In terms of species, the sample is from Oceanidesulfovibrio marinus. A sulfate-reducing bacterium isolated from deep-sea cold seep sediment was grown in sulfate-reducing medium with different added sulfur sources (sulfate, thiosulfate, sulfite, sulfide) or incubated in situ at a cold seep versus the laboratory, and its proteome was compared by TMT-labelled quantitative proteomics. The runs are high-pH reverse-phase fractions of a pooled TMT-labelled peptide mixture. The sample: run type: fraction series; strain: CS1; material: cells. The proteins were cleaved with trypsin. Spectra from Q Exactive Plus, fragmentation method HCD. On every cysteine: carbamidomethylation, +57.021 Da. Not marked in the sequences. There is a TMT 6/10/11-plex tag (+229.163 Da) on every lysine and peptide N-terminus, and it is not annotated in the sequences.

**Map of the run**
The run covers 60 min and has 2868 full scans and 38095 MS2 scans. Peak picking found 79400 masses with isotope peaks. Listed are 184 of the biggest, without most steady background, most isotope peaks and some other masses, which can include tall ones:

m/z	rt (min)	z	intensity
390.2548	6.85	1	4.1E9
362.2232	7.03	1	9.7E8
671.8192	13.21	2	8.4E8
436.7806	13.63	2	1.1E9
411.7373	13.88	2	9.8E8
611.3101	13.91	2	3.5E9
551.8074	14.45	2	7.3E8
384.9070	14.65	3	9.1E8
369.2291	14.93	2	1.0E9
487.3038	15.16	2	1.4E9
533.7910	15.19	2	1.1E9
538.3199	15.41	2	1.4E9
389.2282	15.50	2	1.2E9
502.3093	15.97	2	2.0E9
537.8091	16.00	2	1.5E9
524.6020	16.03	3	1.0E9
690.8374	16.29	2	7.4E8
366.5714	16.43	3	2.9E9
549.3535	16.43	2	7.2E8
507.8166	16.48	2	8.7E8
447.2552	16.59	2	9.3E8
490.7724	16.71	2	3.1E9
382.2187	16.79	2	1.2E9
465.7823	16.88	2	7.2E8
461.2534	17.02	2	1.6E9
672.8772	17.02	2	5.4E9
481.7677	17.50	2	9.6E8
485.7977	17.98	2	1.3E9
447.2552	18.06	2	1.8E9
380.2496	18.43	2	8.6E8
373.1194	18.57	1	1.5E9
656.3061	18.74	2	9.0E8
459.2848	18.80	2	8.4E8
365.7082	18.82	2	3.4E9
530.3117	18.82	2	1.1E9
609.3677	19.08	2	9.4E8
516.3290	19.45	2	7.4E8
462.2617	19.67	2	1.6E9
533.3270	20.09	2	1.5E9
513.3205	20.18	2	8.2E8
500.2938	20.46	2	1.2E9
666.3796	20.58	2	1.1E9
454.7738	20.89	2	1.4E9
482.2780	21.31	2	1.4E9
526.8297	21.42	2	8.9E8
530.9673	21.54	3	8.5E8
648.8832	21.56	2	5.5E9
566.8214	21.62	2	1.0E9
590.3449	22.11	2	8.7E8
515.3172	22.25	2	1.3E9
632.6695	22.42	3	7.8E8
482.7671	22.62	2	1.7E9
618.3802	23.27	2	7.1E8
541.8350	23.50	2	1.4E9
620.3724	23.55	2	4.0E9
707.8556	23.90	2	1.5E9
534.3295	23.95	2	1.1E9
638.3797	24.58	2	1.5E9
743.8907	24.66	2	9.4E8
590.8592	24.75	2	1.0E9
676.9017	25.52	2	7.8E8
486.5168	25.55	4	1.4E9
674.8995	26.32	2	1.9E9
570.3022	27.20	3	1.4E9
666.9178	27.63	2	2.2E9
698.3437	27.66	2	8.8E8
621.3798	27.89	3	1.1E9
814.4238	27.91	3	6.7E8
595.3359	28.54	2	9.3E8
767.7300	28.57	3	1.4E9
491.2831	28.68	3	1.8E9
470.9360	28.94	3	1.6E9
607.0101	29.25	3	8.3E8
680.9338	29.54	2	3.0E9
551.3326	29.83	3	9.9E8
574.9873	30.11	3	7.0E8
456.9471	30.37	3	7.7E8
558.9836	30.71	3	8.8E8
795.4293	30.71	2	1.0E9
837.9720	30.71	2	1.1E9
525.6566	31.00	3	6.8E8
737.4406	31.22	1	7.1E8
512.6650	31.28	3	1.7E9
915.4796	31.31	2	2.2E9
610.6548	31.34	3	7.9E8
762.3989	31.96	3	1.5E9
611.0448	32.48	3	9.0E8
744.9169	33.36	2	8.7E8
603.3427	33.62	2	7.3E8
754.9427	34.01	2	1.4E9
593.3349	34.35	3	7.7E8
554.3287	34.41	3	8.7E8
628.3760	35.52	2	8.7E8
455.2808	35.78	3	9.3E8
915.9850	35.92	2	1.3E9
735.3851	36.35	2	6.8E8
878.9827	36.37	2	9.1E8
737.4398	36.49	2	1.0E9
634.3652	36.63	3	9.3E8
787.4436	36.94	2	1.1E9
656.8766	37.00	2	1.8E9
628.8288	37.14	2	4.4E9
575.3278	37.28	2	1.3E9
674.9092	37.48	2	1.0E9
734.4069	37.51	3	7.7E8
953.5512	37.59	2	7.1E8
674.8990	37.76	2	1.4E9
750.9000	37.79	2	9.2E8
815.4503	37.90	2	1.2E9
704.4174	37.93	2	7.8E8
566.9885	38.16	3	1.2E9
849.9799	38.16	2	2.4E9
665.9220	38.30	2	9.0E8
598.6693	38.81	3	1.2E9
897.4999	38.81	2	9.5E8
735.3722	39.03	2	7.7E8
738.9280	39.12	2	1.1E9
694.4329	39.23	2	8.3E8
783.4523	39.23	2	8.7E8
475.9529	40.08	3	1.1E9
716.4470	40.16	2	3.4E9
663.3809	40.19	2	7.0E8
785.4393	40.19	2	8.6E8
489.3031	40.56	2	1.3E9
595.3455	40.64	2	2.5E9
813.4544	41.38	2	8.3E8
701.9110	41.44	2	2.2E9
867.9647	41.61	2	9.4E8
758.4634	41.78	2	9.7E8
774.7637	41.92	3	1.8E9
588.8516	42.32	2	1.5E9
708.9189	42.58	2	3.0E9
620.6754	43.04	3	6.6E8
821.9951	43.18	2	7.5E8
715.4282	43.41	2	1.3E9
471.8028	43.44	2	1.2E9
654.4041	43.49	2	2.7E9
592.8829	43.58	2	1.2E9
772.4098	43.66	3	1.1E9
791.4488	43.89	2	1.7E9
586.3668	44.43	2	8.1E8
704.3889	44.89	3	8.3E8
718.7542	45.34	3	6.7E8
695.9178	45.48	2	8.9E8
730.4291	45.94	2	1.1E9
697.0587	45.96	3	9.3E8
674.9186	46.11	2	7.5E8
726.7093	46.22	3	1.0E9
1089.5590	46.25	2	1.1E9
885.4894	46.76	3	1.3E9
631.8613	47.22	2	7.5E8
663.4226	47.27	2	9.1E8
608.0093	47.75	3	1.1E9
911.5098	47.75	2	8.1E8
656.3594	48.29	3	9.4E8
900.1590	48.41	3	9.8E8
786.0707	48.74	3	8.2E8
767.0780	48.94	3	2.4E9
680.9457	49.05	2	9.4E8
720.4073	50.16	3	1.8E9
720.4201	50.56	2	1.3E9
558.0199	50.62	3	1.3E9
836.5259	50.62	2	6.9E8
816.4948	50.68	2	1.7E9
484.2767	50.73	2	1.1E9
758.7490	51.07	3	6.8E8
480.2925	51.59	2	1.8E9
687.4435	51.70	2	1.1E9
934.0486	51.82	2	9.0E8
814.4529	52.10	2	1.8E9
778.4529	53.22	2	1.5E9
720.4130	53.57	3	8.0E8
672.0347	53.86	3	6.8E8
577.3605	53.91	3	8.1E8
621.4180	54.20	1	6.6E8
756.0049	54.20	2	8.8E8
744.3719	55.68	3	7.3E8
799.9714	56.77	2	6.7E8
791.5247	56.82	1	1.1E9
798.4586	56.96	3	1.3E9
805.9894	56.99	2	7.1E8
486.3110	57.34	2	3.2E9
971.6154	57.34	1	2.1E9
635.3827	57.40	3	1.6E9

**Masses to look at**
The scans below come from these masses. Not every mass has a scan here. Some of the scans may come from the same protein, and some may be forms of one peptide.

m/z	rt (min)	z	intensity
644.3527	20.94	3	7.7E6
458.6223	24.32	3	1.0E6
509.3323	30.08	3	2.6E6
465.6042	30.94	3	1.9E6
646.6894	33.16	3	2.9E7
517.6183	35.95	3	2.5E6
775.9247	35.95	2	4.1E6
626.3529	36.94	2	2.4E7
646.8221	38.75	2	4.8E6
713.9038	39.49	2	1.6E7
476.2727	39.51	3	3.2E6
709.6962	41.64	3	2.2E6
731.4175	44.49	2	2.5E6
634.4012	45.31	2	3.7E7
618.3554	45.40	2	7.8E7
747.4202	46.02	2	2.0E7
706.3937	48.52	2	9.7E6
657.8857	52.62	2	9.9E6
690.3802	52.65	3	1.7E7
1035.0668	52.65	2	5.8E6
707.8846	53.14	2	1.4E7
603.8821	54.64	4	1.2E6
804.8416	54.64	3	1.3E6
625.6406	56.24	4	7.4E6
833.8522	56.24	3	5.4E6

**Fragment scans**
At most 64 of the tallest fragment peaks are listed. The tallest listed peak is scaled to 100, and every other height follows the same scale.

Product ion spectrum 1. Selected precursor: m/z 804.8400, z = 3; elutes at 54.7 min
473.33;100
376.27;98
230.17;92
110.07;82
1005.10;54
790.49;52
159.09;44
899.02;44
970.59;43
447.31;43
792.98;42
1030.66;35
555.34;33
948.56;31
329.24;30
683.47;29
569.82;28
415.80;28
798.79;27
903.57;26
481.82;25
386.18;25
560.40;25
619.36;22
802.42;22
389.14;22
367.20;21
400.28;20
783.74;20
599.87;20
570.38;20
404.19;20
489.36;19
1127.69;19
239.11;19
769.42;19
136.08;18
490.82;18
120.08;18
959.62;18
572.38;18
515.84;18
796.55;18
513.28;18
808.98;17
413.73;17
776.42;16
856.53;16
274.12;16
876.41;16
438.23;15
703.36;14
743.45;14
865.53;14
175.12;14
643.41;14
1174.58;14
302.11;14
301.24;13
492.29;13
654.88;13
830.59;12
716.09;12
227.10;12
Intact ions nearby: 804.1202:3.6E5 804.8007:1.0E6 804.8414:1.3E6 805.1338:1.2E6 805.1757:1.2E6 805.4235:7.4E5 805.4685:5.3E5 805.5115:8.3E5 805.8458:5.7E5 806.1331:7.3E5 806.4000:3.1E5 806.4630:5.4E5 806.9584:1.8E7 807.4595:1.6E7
Peak labels: 376.27 (y1), 473.33 (y2), 830.59 (y3), 415.80 (y3 2+), 959.62 (y4), 1030.66 (y5), 515.84 (y5 2+), 572.38 (y6 2+), 643.41 (y8 2+), 808.98 (y11 2+), 865.53 (y12 2+), 329.24 (b1), 400.28 (b2), 570.38 (b4), 683.47 (b5), 796.55 (b6), 1127.69 (b9), 970.59 (b15 2+), 301.24 (a1), 230.17 (whole tag)
Best hit: VAGLLLTTEAAIAEKPK
Confidence: 0.99
Source protein: Chaperonin GroEL (groL, A0A6P1ZMB9)

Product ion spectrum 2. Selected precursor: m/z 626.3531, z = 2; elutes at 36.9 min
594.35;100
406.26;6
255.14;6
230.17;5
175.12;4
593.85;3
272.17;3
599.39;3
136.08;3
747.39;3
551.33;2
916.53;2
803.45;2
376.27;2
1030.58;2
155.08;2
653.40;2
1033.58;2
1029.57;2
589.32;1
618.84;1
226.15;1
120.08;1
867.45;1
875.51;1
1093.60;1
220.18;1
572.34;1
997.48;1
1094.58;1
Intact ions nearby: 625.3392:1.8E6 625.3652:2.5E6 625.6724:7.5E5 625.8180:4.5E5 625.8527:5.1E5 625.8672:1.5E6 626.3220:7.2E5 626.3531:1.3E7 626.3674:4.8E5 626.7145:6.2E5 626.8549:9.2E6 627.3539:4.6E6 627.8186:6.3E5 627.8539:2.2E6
Peak labels: 175.12 (y1), 272.17 (y2), 599.39 (y5), 875.51 (y7), 867.45 (b5), 255.14 (y2-NH3), 589.32 (b3-CH4SO), 803.45 (b5-CH4SO), 916.53 (b6-CH4SO), 594.35 (p-CH4SO 2+), 120.08 (immonium F), 230.17 (whole tag)
Best hit: M[+15.9949]FETIIPR
Confidence: 0.90
Source protein: ParA family protein (DQK91_04135, A0A6P1ZN73)

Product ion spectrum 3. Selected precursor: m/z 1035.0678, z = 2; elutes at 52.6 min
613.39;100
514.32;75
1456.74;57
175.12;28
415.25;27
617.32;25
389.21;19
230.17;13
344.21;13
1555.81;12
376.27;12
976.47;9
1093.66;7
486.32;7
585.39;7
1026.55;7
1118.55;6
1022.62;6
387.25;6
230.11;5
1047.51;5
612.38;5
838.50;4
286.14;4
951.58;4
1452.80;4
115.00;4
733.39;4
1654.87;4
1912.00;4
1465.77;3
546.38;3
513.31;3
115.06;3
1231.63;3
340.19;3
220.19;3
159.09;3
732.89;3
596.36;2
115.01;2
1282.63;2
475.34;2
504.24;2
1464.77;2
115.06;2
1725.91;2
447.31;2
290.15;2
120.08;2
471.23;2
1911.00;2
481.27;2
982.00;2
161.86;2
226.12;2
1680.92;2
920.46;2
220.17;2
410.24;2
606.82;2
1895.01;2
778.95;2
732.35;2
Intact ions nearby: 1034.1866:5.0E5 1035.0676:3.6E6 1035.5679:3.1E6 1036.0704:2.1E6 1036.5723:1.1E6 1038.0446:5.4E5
Peak labels: 175.12 (y1), 290.15 (y2), 389.21 (y3), 504.24 (y4), 617.32 (y5), 732.35 (y6), 976.47 (y8), 1047.51 (y9), 1118.55 (y10), 1231.63 (y11), 1456.74 (y13), 1555.81 (y14), 1654.87 (y15), 1725.91 (y16), 344.21 (b1), 415.25 (b2), 514.32 (b3), 613.39 (b4), 838.50 (b6), 951.58 (b7), 1022.62 (b8), 1093.66 (b9), 1452.80 (b12), 1680.92 (b14), 1895.01 (b16), 596.36 (b4-NH3), 387.25 (a2), 486.32 (a3), 585.39 (a4), 1026.55 (p-NH3 2+), 226.12 (internal-PQ), 410.24 (internal-PQLA), 481.27 (internal-PQLAA), 120.08 (immonium F), 230.17 (whole tag)
Best hit: NAVVPQLAAPFDLDVDR
Confidence: 0.99
Source protein: 16S rRNA (Guanine(966)-N(2))-methyltransferase RsmD (rsmD, A0ABX6NAC2)

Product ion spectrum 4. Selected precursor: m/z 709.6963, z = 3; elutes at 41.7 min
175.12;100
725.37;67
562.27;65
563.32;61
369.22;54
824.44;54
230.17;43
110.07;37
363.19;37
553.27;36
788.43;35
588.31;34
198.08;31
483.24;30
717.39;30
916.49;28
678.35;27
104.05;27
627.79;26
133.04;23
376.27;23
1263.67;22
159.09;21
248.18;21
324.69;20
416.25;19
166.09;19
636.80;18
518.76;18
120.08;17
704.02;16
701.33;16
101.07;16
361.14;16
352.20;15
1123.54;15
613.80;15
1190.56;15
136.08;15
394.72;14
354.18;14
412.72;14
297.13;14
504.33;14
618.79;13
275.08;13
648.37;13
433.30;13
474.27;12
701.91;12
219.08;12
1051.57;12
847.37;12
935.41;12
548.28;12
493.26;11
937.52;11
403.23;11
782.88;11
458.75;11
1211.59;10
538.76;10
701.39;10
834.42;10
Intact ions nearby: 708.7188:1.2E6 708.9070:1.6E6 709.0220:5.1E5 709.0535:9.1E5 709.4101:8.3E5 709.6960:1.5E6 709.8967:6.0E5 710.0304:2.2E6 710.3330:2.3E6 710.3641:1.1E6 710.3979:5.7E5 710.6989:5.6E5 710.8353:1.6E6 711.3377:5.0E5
Peak labels: 175.12 (y1), 403.23 (y3), 474.27 (y4), 588.31 (y5), 725.37 (y6), 363.19 (y6 2+), 824.44 (y7), 412.72 (y7 2+), 937.52 (y8), 1051.57 (y9), 1211.59 (y10), 782.88 (y14 2+), 416.25 (b1), 563.32 (b2), 717.39 (b4), 788.43 (b5), 916.49 (b6), 1190.56 (b8), 704.02 (p-NH3 3+), 275.08 (internal-CN), 354.18 (internal-PGAQ), 101.07 (immonium Q), 110.07 (immonium H), 120.08 (immonium F), 133.04 (immonium C(cam)), 159.09 (immonium W), 230.17 (whole tag)
Best hit: WFPGAQCNIVHNALDR
Confidence: 0.99
Source protein: Acetate--CoA ligase (acs, A0ABX6NGL9)

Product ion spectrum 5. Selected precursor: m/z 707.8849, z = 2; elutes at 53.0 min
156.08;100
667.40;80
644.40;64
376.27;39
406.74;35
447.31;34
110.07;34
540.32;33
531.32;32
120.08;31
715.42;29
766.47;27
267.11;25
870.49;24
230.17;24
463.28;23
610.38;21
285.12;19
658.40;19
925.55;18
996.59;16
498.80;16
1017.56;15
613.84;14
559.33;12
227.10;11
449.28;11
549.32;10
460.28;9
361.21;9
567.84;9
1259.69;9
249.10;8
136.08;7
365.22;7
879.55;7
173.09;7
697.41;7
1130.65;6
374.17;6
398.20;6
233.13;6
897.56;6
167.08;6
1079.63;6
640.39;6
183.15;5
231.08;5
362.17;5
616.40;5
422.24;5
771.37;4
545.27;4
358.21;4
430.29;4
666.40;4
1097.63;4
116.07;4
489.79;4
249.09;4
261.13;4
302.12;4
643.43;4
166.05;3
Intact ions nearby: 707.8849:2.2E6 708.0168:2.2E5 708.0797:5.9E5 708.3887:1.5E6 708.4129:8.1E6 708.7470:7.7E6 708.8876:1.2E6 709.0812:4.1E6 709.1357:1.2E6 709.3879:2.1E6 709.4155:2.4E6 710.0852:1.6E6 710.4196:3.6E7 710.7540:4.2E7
Peak labels: 156.08 (y1), 285.12 (y2), 398.20 (y3), 545.27 (y4), 771.37 (y6), 361.21 (b1), 460.28 (b2), 531.32 (b3), 644.40 (b4), 870.49 (b6), 1017.56 (b7), 1130.65 (b8), 1259.69 (b9), 267.11 (y2-H2O), 616.40 (a4), 374.17 (internal-PEF), 110.07 (immonium H), 120.08 (immonium F), 230.17 (whole tag)
Best hit: MVALPEFLEH
Confidence: 0.99
Source protein: ABC transporter ATP-binding protein (DQK91_04925, A0A6P1ZK92)

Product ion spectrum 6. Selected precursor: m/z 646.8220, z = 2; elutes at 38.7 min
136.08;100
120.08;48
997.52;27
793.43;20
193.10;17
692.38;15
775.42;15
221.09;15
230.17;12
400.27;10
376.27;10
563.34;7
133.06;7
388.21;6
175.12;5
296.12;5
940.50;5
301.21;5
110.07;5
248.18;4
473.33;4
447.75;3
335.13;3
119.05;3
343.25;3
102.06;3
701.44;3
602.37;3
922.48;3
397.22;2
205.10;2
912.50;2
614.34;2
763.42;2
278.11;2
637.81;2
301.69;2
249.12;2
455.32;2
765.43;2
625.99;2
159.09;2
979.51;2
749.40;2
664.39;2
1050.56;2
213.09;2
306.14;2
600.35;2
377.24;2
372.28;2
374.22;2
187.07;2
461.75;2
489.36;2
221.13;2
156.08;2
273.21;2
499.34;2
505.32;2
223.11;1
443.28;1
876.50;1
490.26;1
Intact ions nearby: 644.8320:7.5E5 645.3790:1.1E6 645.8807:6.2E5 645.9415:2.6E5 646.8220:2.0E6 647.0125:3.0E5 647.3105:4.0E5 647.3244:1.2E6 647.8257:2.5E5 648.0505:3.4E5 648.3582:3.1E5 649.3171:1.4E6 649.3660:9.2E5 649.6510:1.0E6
Peak labels: 133.06 (y2), 296.12 (y3), 301.21 (b1), 400.27 (b2), 563.34 (b3), 692.38 (b4), 793.43 (b5), 940.50 (b6), 997.52 (b7), 278.11 (y3-H2O), 335.13 (y4-H2O), 775.42 (b5-H2O), 922.48 (b6-H2O), 979.51 (b7-H2O), 273.21 (a1), 372.28 (a2), 664.39 (a4), 765.43 (a5), 912.50 (a6), 637.81 (p-H2O 2+), 193.10 (internal-GY-CO), 205.10 (internal-FG), 221.09 (internal-GY), 221.13 (internal-TF-CO), 249.12 (internal-TF), 306.14 (internal-TFG), 102.06 (immonium E), 120.08 (immonium F), 136.08 (immonium Y), 230.17 (whole tag)
Best hit: AVYETFGYGG
Confidence: 0.99
Source protein: ATP synthase subunit alpha (atpA, A0A6P1ZCJ8)

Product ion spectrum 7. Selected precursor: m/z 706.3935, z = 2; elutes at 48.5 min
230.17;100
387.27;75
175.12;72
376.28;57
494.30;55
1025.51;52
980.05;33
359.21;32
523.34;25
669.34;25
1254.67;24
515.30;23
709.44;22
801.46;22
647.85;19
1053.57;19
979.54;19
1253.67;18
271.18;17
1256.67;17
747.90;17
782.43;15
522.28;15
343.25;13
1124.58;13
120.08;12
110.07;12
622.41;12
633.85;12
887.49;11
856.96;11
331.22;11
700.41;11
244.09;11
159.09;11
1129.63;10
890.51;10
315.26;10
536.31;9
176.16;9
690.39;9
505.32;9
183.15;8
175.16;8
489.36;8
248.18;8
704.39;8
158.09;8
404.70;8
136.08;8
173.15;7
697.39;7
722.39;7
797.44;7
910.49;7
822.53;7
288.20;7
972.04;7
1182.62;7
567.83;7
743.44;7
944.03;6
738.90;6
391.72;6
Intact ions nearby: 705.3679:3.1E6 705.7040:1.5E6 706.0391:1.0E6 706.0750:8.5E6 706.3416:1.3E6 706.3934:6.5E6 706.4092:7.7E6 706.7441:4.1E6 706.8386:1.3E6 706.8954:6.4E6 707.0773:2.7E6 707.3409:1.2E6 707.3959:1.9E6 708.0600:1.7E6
Peak labels: 175.12 (y1), 288.20 (y2), 387.27 (y3), 743.44 (y6), 890.51 (y7), 1053.57 (y8), 359.21 (b1), 522.28 (b2), 669.34 (b3), 782.43 (b4), 910.49 (b5), 1025.51 (b6), 1124.58 (b7), 158.09 (y1-NH3), 271.18 (y2-NH3), 331.22 (a1), 697.39 (p-H2O 2+), 120.08 (immonium F), 136.08 (immonium Y), 230.17 (whole tag)
Best hit: EYFLQDVLR
Confidence: 0.99
Source protein: ParA family protein (DQK91_04135, A0A6P1ZN73)
Further peaks fit a co-eluting peptide: LGDKDFCLSVFK (3+, m/z 706.07): 376.28 (y1), 515.30 (b3), 523.34 (y2), 622.41 (y3), 709.44 (y4), 822.53 (y5), 1129.63 (y7)

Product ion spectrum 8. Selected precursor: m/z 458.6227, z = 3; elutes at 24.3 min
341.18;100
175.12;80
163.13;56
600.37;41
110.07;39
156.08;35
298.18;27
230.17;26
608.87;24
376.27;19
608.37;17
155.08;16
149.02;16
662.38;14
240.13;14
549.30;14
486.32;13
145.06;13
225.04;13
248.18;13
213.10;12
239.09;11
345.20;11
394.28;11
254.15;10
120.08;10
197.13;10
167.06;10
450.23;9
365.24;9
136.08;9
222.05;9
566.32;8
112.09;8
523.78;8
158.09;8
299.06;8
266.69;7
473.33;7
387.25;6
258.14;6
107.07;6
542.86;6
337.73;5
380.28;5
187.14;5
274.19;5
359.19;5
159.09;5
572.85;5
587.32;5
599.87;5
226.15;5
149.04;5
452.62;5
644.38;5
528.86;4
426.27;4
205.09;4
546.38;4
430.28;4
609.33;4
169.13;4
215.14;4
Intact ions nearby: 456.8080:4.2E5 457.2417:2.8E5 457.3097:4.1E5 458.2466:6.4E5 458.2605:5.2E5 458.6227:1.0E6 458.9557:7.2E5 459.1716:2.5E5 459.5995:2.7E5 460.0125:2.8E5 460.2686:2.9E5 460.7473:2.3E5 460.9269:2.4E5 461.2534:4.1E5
Peak labels: 175.12 (y1), 587.32 (y5), 337.73 (b2 2+), 394.28 (b3 2+), 486.32 (b5 2+), 542.86 (b6 2+), 600.37 (b7 2+), 158.09 (y1-NH3), 452.62 (p-H2O 3+), 112.09 (immonium R-NH3), 230.17 (whole tag)
Best hit: SKLPSLDR
Confidence: 0.95
Source protein: ABC transporter ATP-binding protein (DQK91_04925, A0A6P1ZK92)

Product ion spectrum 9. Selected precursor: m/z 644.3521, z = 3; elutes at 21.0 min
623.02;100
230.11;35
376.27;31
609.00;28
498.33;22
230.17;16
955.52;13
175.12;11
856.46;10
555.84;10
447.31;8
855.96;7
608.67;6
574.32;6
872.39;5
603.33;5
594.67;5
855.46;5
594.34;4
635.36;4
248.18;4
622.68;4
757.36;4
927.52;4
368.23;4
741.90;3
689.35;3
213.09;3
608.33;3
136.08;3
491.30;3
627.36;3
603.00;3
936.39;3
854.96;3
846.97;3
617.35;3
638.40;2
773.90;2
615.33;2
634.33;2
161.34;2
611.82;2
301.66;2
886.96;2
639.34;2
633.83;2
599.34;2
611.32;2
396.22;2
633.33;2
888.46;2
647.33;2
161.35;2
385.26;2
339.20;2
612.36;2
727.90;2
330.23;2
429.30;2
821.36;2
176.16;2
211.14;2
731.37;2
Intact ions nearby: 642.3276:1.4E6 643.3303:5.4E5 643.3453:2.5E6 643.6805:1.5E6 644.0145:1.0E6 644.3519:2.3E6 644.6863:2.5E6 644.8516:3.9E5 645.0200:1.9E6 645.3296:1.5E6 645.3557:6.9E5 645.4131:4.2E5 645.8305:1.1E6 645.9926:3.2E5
Peak labels: 175.12 (y1), 385.26 (y3), 638.40 (y6), 498.33 (y7 2+), 555.84 (y8 2+), 821.36 (b5), 936.39 (b6), 647.33 (b7 2+), 773.90 (b10 2+), 368.23 (y3-NH3), 757.36 (b5-CH4SO), 872.39 (b6-CH4SO), 623.02 (p-CH4SO 3+), 230.17 (whole tag)
Best hit: M[+15.9949]QNSDDKPGVPLR
Confidence: 0.90
Source protein: Acetate--CoA ligase (acs, A0ABX6NGL9)

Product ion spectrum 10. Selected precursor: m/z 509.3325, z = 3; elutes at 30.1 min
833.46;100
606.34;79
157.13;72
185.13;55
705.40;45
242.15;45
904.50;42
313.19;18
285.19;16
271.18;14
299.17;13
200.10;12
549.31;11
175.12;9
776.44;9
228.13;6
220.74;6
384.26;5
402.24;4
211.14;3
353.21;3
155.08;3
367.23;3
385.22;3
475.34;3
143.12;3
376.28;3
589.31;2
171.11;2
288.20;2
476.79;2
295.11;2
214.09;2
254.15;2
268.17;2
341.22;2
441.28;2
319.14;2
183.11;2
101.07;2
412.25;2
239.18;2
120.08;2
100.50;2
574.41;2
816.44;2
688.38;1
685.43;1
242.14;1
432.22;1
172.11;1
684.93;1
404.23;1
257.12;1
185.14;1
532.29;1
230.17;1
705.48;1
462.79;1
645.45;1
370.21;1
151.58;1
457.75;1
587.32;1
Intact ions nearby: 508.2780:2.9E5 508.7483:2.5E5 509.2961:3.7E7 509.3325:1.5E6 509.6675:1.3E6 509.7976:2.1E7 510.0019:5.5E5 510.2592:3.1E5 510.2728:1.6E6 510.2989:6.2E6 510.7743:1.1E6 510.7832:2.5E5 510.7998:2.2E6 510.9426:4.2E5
Peak labels: 376.28 (y1), 475.34 (y2), 574.41 (y3), 645.45 (y4), 441.28 (b6 2+), 476.79 (b7 2+), 230.17 (whole tag)
Best hit: RELGPVAVVK
Confidence: 0.45
Source protein: Acetate--CoA ligase (acs, A0ABX6NGL9), if the peptide is right

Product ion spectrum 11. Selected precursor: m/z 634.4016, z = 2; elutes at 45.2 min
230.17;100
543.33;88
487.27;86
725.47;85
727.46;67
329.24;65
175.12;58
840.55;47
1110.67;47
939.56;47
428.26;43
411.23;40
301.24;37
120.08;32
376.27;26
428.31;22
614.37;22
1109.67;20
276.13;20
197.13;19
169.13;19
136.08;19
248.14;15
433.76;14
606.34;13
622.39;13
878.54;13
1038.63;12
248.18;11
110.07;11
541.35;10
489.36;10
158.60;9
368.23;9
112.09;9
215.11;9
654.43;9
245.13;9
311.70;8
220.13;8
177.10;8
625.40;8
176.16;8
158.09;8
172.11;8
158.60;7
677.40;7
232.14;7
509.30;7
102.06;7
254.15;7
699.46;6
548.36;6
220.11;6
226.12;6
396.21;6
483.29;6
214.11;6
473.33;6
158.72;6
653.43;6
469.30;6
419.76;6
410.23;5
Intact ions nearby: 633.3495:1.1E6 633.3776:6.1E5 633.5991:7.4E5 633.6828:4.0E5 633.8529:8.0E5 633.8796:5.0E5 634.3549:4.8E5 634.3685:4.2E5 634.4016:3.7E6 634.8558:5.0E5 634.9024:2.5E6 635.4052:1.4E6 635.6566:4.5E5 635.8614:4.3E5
Peak labels: 175.12 (y1), 232.14 (y2), 428.26 (y4), 541.35 (y5), 654.43 (y6), 725.47 (y7), 939.56 (y9), 329.24 (b1), 428.31 (b2), 543.33 (b3), 614.37 (b4), 727.46 (b5), 158.09 (y1-NH3), 215.11 (y2-NH3), 411.23 (y4-NH3), 301.24 (a1), 699.46 (a5), 625.40 (p-H2O 2+), 169.13 (internal-PV-CO), 197.13 (internal-PV), 254.15 (internal-PVG), 112.09 (immonium R-NH3), 230.17 (whole tag)
Best hit: VVDALIPVGR
Confidence: 0.99
Source protein: ATP synthase subunit alpha (atpA, A0A6P1ZCJ8)

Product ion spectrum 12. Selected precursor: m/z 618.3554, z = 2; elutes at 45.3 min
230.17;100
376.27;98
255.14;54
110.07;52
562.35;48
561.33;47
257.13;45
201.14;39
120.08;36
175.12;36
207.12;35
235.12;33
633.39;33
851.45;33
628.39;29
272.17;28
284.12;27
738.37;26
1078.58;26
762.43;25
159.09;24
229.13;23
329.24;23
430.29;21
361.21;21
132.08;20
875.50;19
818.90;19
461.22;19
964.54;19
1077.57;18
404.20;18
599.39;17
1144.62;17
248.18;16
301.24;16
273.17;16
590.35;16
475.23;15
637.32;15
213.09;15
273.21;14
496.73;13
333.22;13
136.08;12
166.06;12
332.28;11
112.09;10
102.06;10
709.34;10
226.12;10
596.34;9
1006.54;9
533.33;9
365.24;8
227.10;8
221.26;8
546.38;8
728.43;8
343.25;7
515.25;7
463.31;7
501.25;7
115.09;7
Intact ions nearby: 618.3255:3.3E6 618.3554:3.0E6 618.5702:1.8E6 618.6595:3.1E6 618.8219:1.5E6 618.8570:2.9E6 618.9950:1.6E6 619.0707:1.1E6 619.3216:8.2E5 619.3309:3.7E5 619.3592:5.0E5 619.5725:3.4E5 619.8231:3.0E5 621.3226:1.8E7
Against scan 2, this peptide measures about 16.00 Da lighter. The peaks in common include that scan's y1, y2, y5 and y7. Moved by the same mass: scan 2's b5 to 851.45.
Peak labels: 175.12 (y1), 272.17 (y2), 599.39 (y5), 728.43 (y6), 875.50 (y7), 361.21 (b1), 637.32 (b3), 738.37 (b4), 851.45 (b5), 964.54 (b6), 255.14 (y2-NH3), 333.22 (a1), 102.06 (immonium E), 112.09 (immonium R-NH3), 120.08 (immonium F), 230.17 (whole tag)
Best hit: MFETIIPR
Confidence: 0.99
Source protein: ParA family protein (DQK91_04135, A0A6P1ZN73)

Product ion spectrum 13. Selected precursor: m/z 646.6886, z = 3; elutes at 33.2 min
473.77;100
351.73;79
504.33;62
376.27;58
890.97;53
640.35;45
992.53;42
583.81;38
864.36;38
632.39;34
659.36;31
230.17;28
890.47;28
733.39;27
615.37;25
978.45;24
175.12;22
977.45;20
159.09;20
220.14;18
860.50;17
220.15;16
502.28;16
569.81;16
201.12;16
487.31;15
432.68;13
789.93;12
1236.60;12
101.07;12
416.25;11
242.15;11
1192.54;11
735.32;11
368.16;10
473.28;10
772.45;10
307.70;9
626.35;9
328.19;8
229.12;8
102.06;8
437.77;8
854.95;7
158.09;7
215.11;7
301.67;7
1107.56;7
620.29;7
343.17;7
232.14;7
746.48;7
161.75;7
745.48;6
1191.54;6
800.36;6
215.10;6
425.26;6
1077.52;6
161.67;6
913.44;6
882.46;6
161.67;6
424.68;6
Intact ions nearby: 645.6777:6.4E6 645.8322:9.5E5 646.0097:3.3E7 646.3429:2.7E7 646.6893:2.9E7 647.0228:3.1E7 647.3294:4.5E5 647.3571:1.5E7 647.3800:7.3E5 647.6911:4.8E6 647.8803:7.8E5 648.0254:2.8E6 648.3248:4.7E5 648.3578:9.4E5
Peak labels: 175.12 (y1), 232.14 (y2), 473.28 (y4), 659.36 (y5), 772.45 (y6), 992.53 (y8), 1107.56 (y9), 1236.60 (y10), 351.73 (b2 2+), 416.25 (b3 2+), 473.77 (b4 2+), 502.28 (b5 2+), 583.81 (b6 2+), 640.35 (b7 2+), 733.39 (b8 2+), 789.93 (b9 2+), 158.09 (y1-NH3), 215.11 (y2-NH3), 343.17 (y3-NH3), 242.15 (internal-IQ), 101.07 (immonium Q), 102.06 (immonium E), 159.09 (immonium W), 230.17 (whole tag)
Best hit: KDEDGYIWIQGR
Confidence: 0.99
Source protein: Acetate--CoA ligase (acs, A0ABX6NGL9)

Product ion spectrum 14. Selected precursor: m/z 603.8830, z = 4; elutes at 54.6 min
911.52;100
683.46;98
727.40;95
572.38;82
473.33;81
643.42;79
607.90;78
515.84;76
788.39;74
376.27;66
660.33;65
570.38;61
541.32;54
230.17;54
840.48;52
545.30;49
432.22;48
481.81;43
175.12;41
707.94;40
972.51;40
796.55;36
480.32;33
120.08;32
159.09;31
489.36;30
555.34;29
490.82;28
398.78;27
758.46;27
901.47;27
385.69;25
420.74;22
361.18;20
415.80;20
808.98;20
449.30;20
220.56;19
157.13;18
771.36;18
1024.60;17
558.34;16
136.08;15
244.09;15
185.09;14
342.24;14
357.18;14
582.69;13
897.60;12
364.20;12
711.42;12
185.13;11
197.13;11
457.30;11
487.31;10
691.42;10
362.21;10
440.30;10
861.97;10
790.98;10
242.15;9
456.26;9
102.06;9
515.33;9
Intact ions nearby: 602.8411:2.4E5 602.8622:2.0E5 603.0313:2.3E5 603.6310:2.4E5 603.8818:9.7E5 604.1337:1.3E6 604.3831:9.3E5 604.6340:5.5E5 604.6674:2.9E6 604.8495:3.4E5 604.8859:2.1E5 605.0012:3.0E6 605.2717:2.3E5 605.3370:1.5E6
Same neutral mass as scan 1, at another charge and at about the same time. Shared peaks include scan 1's b6, y1, y2, y3 2+, y5 2+, y6 2+, y8 2+ and y11 2+.
Peak labels: 376.27 (y1), 473.33 (y2), 415.80 (y3 2+), 480.32 (y4 2+), 515.84 (y5 2+), 572.38 (y6 2+), 607.90 (y7 2+), 643.42 (y8 2+), 707.94 (y9 2+), 758.46 (y10 2+), 808.98 (y11 2+), 457.30 (b3), 570.38 (b4), 683.46 (b5), 796.55 (b6), 897.60 (b7), 242.15 (internal-AGL), 558.34 (internal-AEK), 102.06 (immonium E), 230.17 (whole tag)
Best hit: VAGLLLTTEAAIAEKPK
Confidence: 0.99
Source protein: Chaperonin GroEL (groL, A0A6P1ZMB9)

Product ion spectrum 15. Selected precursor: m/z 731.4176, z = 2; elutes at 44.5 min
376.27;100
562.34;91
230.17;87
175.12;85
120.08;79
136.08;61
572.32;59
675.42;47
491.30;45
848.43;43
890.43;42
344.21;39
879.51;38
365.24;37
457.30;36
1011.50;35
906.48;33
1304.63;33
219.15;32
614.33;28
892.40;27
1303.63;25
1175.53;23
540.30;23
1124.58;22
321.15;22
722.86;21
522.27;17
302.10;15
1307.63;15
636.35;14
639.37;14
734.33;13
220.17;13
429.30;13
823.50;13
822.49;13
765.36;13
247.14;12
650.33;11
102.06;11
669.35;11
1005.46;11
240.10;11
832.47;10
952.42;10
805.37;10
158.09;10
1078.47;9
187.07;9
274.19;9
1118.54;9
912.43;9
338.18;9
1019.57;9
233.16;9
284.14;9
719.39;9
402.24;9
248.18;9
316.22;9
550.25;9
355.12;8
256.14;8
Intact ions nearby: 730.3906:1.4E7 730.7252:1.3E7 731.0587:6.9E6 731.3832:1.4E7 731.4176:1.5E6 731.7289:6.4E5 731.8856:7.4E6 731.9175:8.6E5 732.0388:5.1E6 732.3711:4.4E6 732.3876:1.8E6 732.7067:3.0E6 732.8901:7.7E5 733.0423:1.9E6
Peak labels: 175.12 (y1), 402.24 (y4), 344.21 (b1), 457.30 (b2), 832.47 (b5), 158.09 (y1-NH3), 316.22 (a1), 429.30 (a2), 102.06 (immonium E), 120.08 (immonium F), 230.17 (whole tag)
Best hit: NLVFEVEGGIR
Confidence: 0.99
Source protein: ABC transporter ATP-binding protein (DQK91_04925, A0A6P1ZK92)
Further peaks fit a co-eluting peptide: VFYEQDADLGFLADK (3+, m/z 730.39): 376.27 (y1), 491.30 (y2), 562.34 (y3), 639.37 (b3), 675.42 (y4), 822.49 (y5), 879.51 (y6), 1011.50 (b6)

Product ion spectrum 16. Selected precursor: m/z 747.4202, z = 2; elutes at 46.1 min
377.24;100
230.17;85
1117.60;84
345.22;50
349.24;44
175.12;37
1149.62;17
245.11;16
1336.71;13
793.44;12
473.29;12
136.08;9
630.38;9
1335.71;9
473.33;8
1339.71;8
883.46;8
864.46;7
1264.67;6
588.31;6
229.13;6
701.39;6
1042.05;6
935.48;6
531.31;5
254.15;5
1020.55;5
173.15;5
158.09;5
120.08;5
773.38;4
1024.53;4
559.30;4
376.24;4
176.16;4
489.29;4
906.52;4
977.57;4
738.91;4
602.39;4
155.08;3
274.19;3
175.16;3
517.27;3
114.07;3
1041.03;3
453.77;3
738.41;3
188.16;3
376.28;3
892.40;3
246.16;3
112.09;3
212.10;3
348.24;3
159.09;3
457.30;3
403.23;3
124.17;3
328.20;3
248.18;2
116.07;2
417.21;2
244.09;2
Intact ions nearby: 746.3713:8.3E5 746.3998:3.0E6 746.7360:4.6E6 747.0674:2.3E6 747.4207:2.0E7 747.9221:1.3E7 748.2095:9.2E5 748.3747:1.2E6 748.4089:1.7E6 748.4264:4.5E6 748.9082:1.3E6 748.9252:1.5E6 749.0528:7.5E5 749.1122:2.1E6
Peak labels: 175.12 (y1), 246.16 (y2), 345.22 (y3), 517.27 (y5), 588.31 (y6), 701.39 (y7), 864.46 (y8), 1020.55 (y10), 1117.60 (y11), 559.30 (y11 2+), 377.24 (b1), 531.31 (b3), 630.38 (b4), 793.44 (b5), 906.52 (b6), 977.57 (b7), 1149.62 (b9), 158.09 (y1-NH3), 229.13 (y2-NH3), 328.20 (y3-NH3), 349.24 (a1), 602.39 (a4), 738.41 (p-H2O 2+), 738.91 (p-NH3 2+), 155.08 (internal-PG), 244.09 (internal-AGD), 254.15 (internal-PGV), 417.21 (internal-PGVY), 112.09 (immonium R-NH3), 120.08 (immonium F), 136.08 (immonium Y), 230.17 (whole tag)
Best hit: FPGVYLAGDVAR
Confidence: 0.99
Source protein: Acetate--CoA ligase (acs, A0ABX6NGL9)

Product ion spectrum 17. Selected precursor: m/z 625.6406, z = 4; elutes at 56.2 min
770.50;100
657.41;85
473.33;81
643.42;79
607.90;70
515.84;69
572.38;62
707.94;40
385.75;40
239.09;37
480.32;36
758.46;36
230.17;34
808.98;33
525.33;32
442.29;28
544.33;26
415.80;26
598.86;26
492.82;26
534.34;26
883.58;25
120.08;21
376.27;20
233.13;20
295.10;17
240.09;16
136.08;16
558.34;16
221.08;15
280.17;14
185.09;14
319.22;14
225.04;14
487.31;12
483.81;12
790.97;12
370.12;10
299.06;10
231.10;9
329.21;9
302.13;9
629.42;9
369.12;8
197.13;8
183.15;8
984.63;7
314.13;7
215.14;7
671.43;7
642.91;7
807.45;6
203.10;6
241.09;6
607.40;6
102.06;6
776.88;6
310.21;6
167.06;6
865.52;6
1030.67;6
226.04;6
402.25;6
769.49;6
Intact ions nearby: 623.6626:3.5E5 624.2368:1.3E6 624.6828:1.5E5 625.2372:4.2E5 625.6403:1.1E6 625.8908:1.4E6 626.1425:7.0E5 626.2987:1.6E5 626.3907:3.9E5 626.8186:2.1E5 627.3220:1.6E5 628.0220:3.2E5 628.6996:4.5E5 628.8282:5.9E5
Compared with scan 14, this peptide measures about 87.03 Da heavier. Recurring here: that scan's y4 2+, y5 2+, y6 2+, y7 2+, y8 2+, y9 2+, y10 2+ and y11 2+. Shifted by that mass: scan 14's b3 to 544.33 (b4 here), b4 to 657.41 (b5 here), b5 to 770.50 (b6 here), b6 to 883.58 (b7 here), b7 to 984.63 (b8 here).
Peak labels: 376.27 (y1), 473.33 (y2), 415.80 (y3 2+), 480.32 (y4 2+), 1030.67 (y5), 515.84 (y5 2+), 572.38 (y6 2+), 607.90 (y7 2+), 643.42 (y8 2+), 707.94 (y9 2+), 758.46 (y10 2+), 808.98 (y11 2+), 865.52 (y12 2+), 487.31 (b3), 544.33 (b4), 657.41 (b5), 770.50 (b6), 883.58 (b7), 984.63 (b8), 629.42 (a5), 185.09 (internal-TT-H2O), 197.13 (internal-LT-H2O), 203.10 (internal-TT), 215.14 (internal-LT), 231.10 (internal-TE), 302.13 (internal-TEA), 558.34 (internal-AEK), 671.43 (internal-IAEK), 102.06 (immonium E), 230.17 (whole tag)
Best hit: SVAGLLLTTEAAIAEKPK
Confidence: 0.99
Source protein: Chaperonin GroEL (groL, A0A6P1ZMB9)

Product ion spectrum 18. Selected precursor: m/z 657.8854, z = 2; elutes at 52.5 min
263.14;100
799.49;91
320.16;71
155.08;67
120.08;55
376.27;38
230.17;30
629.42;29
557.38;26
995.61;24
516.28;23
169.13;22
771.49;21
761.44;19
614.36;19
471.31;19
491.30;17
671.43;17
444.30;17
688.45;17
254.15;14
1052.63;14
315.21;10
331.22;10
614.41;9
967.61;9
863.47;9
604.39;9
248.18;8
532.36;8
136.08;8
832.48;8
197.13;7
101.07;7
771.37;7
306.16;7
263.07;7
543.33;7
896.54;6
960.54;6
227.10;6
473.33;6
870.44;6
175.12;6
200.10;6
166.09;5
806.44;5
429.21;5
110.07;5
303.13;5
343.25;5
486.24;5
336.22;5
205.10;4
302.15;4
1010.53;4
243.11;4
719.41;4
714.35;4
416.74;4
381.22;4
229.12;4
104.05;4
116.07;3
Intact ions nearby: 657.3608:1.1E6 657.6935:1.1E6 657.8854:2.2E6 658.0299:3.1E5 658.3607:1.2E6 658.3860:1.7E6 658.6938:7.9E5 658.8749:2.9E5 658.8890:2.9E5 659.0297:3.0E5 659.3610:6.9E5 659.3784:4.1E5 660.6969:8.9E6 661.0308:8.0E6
Peak labels: 166.09 (y1), 263.14 (y2), 320.16 (y3), 516.28 (y5), 331.22 (b1), 444.30 (b2), 557.38 (b3), 614.41 (b4), 671.43 (b5), 799.49 (b6), 896.54 (b7), 995.61 (b8), 1052.63 (b9), 302.15 (y3-H2O), 771.49 (a6), 967.61 (a8), 155.08 (internal-GP), 169.13 (internal-PV-CO), 197.13 (internal-PV), 243.11 (internal-GGQ), 254.15 (internal-PVG), 101.07 (immonium Q), 120.08 (immonium F), 230.17 (whole tag)
Best hit: TLLGGQPVGPF
Confidence: 0.99
Source protein: histidine kinase (E8L03_10575, A0ABX6NHY2)

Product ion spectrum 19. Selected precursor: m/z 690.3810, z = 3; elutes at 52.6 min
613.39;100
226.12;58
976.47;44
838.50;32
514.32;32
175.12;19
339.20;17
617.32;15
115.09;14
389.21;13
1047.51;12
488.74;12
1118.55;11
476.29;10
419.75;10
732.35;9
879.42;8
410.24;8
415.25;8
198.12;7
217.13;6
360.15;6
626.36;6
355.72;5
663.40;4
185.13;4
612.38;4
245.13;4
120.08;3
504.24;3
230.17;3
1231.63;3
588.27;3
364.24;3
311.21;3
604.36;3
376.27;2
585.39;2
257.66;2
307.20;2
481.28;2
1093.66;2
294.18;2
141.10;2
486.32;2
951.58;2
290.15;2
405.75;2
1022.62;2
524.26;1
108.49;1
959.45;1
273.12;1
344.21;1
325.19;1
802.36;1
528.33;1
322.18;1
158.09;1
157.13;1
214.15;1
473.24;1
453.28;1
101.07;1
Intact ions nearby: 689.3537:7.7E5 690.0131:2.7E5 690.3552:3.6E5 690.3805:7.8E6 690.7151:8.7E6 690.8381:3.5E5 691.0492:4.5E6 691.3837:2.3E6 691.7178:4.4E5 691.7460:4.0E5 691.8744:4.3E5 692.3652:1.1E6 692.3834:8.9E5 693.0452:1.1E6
Same neutral mass as scan 3, at another charge and at about the same time. Recurring here: that scan's y3, y4, y5, y6, y8, y9, y10 and y11.
Peak labels: 175.12 (y1), 290.15 (y2), 389.21 (y3), 504.24 (y4), 617.32 (y5), 732.35 (y6), 879.42 (y7), 976.47 (y8), 488.74 (y8 2+), 1047.51 (y9), 524.26 (y9 2+), 1118.55 (y10), 1231.63 (y11), 344.21 (b1), 415.25 (b2), 514.32 (b3), 613.39 (b4), 838.50 (b6), 951.58 (b7), 1022.62 (b8), 1093.66 (b9), 158.09 (y1-NH3), 273.12 (y2-NH3), 959.45 (y8-NH3), 486.32 (a3), 585.39 (a4), 157.13 (internal-LA-CO), 185.13 (internal-LA), 198.12 (internal-PQ-CO), 217.13 (internal-PF-CO), 226.12 (internal-PQ), 245.13 (internal-PF), 325.19 (internal-VPQ), 339.20 (internal-PQL), 360.15 (internal-PFD), 410.24 (internal-PQLA), 473.24 (internal-PFDL), 481.28 (internal-PQLAA), 588.27 (internal-PFDLD), 101.07 (immonium Q), 120.08 (immonium F), 230.17 (whole tag)
Best hit: NAVVPQLAAPFDLDVDR
Confidence: 0.99
Source protein: 16S rRNA (Guanine(966)-N(2))-methyltransferase RsmD (rsmD, A0ABX6NAC2)

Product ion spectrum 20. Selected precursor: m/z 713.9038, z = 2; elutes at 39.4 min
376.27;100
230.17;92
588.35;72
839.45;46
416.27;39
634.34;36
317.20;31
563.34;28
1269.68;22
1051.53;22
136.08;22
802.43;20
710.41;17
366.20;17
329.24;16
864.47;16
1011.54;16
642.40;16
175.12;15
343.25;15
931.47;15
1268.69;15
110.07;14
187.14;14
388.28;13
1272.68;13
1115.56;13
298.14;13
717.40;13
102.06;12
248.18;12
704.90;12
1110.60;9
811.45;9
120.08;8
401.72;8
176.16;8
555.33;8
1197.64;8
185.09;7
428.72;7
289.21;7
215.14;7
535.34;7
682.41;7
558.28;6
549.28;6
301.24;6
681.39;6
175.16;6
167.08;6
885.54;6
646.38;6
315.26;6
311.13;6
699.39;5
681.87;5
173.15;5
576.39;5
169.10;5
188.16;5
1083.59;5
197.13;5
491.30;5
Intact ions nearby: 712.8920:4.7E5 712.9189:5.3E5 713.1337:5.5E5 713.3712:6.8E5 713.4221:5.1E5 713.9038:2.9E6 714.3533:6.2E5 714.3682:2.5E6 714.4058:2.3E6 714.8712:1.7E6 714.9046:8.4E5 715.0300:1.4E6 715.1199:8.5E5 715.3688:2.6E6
Peak labels: 376.27 (y1), 491.30 (y2), 588.35 (y3), 717.40 (y4), 864.47 (y5), 1011.54 (y6), 1110.60 (y7), 317.20 (b1), 416.27 (b2), 563.34 (b3), 710.41 (b4), 839.45 (b5), 1051.53 (b7), 699.39 (y4-H2O), 289.21 (a1), 388.28 (a2), 535.34 (a3), 811.45 (a5), 704.90 (p-H2O 2+), 102.06 (immonium E), 120.08 (immonium F), 230.17 (whole tag)
Best hit: SVFFEPDK
Confidence: 0.99
Source protein: ParA family protein (DQK91_04135, A0A6P1ZN73)

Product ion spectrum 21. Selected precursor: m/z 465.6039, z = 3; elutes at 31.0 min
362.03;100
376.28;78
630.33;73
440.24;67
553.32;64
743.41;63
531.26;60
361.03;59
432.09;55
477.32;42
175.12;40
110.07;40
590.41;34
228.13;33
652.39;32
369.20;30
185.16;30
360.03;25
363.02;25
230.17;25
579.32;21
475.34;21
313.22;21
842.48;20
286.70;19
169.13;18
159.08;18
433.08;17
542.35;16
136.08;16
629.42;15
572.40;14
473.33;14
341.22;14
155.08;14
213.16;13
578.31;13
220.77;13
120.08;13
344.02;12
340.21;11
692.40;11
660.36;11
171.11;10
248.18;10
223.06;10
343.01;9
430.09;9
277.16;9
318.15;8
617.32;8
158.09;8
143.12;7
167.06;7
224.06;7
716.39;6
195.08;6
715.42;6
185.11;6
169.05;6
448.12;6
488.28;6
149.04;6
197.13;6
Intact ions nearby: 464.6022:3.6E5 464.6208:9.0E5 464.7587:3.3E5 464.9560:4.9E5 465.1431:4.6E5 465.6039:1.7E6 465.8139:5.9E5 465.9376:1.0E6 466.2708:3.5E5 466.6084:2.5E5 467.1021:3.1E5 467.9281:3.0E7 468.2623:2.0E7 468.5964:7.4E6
Peak labels: 175.12 (y1), 369.20 (y3), 440.24 (y4), 553.32 (y5), 277.16 (y5 2+), 652.39 (y6), 531.26 (b3), 630.33 (b4), 743.41 (b5), 842.48 (b6), 158.09 (y1-NH3), 715.42 (a5), 341.22 (internal-VIAG), 110.07 (immonium H), 230.17 (whole tag)
Best hit: ADDVLVIAGHR
Confidence: 0.99
Source protein: Acetate--CoA ligase (acs, A0ABX6NGL9)
Further peaks fit a co-eluting peptide: GALAHVEEALR (3+, m/z 465.60): 488.28 (y4), 542.35 (b4), 617.32 (y5), 716.39 (y6)

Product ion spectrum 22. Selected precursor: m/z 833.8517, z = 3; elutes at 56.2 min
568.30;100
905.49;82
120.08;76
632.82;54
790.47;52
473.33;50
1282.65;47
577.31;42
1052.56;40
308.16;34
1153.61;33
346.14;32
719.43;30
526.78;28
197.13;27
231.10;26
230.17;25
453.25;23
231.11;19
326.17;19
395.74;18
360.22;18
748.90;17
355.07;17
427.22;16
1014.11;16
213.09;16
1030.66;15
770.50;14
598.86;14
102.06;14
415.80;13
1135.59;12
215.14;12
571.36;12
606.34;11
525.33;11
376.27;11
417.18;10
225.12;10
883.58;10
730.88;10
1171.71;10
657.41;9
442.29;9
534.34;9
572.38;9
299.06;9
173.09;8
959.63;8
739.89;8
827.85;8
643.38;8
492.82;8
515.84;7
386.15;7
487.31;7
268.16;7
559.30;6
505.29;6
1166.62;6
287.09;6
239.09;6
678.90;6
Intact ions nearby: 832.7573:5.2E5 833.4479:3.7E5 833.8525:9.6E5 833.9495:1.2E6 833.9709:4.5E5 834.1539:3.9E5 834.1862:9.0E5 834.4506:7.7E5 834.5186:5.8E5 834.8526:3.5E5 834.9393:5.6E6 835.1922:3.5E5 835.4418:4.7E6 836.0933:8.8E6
The same neutral mass as scan 17, in a different charge state and at about the same time. Recurring here: that scan's b6, b7, y1, y2, y3 2+, y5, y5 2+ and y6 2+.
Peak labels: 376.27 (y1), 473.33 (y2), 415.80 (y3 2+), 959.63 (y4), 1030.66 (y5), 515.84 (y5 2+), 572.38 (y6 2+), 487.31 (b3), 657.41 (b5), 770.50 (b6), 883.58 (b7), 1014.11 (b16 2+), 827.85 (p-H2O 3+), 102.06 (immonium E), 230.17 (whole tag)
Best hit: SVAGLLLTTEAAIAEKPK
Confidence: 0.90
Source protein: Chaperonin GroEL (groL, A0A6P1ZMB9)

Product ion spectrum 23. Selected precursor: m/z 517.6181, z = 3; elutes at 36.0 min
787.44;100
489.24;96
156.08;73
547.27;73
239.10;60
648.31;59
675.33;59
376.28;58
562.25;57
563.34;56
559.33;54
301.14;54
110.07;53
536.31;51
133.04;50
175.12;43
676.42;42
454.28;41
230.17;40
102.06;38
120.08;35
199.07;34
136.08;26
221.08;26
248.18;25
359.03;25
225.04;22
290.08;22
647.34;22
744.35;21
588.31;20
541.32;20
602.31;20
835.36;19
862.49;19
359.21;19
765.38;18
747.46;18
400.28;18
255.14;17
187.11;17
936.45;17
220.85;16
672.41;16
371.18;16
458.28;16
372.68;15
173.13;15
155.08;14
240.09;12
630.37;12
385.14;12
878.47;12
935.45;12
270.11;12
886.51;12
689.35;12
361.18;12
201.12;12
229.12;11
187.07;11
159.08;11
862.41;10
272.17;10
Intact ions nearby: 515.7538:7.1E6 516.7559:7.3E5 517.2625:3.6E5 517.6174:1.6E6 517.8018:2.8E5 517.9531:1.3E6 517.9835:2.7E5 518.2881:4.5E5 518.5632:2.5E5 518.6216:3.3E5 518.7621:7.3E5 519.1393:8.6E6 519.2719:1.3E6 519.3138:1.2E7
Peak labels: 175.12 (y1), 361.18 (y3), 489.24 (y5), 588.31 (y6), 689.35 (y7), 400.28 (b2), 563.34 (b3), 676.42 (b4), 747.46 (b5), 862.49 (b6), 102.06 (immonium E), 136.08 (immonium Y), 230.17 (whole tag)
Best hit: VAYLADTVGAGER
Confidence: 0.99
Source protein: DUF1835 domain-containing protein (DQK91_04515, A0A6P1ZK08)

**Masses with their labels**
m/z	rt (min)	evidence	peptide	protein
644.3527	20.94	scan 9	M[+15.9949]QNSDDKPGVPLR	acs
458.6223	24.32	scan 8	SKLPSLDR	ABC transporter ATP-binding protein (A0A6P1ZK92)
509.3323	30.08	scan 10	RELGPVAVVK (only a guess)	acs, if the peptide is right
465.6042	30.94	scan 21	ADDVLVIAGHR	acs
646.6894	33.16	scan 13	KDEDGYIWIQGR	acs
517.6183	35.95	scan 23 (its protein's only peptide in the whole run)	VAYLADTVGAGER	DUF1835 domain-containing protein (A0A6P1ZK08) (rests on one peptide)
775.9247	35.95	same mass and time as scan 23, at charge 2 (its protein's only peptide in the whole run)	VAYLADTVGAGER	DUF1835 domain-containing protein (A0A6P1ZK08) (rests on one peptide)
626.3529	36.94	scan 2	M[+15.9949]FETIIPR	ParA family protein (A0A6P1ZN73)
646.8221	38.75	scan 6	AVYETFGYGG	atpA
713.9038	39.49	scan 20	SVFFEPDK	ParA family protein (A0A6P1ZN73)
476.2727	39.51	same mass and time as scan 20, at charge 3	SVFFEPDK	ParA family protein (A0A6P1ZN73)
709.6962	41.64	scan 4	WFPGAQCNIVHNALDR	acs
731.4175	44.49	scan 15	NLVFEVEGGIR	ABC transporter ATP-binding protein (A0A6P1ZK92)
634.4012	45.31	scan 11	VVDALIPVGR	atpA
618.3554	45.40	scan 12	MFETIIPR	ParA family protein (A0A6P1ZN73)
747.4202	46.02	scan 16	FPGVYLAGDVAR	acs
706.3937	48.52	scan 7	EYFLQDVLR	ParA family protein (A0A6P1ZN73)
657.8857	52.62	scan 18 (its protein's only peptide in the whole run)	TLLGGQPVGPF	histidine kinase (A0ABX6NHY2) (rests on one peptide)
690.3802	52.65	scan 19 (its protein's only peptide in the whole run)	NAVVPQLAAPFDLDVDR	rsmD (rests on one peptide)
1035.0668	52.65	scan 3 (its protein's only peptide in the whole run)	NAVVPQLAAPFDLDVDR	rsmD (rests on one peptide)
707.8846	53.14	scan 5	MVALPEFLEH	ABC transporter ATP-binding protein (A0A6P1ZK92)
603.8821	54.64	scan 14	VAGLLLTTEAAIAEKPK	groL
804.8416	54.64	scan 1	VAGLLLTTEAAIAEKPK	groL
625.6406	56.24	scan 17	SVAGLLLTTEAAIAEKPK	groL
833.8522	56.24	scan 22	SVAGLLLTTEAAIAEKPK	groL

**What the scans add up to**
- Scans 1, 14, 17 and 22: 2 peptides of Chaperonin GroEL (groL, A0A6P1ZMB9). These scans cover residues 509-526 of its 548 residues.
- Scans 2, 7, 12 and 20: 3 peptides of ParA family protein (DQK91_04135, A0A6P1ZN73). These scans cover residues 62-69, 105-113 and 208-215 of its 259 residues.
- Scans 4, 9, 13, 16 and 21: 5 peptides of Acetate--CoA ligase (acs, A0ABX6NGL9). These scans cover residues 1-13, 94-109 and 516-550 of its 656 residues. Scan 10 may belong here too.
- Scans 5, 8 and 15: 3 peptides of ABC transporter ATP-binding protein (DQK91_04925, A0A6P1ZK92). These scans cover residues 341-351, 455-462 and 642-651 of its 841 residues.
- Scans 6 and 11: 2 peptides of ATP synthase subunit alpha (atpA, A0A6P1ZCJ8). These scans cover residues 164-173 and 508-517 of its 517 residues.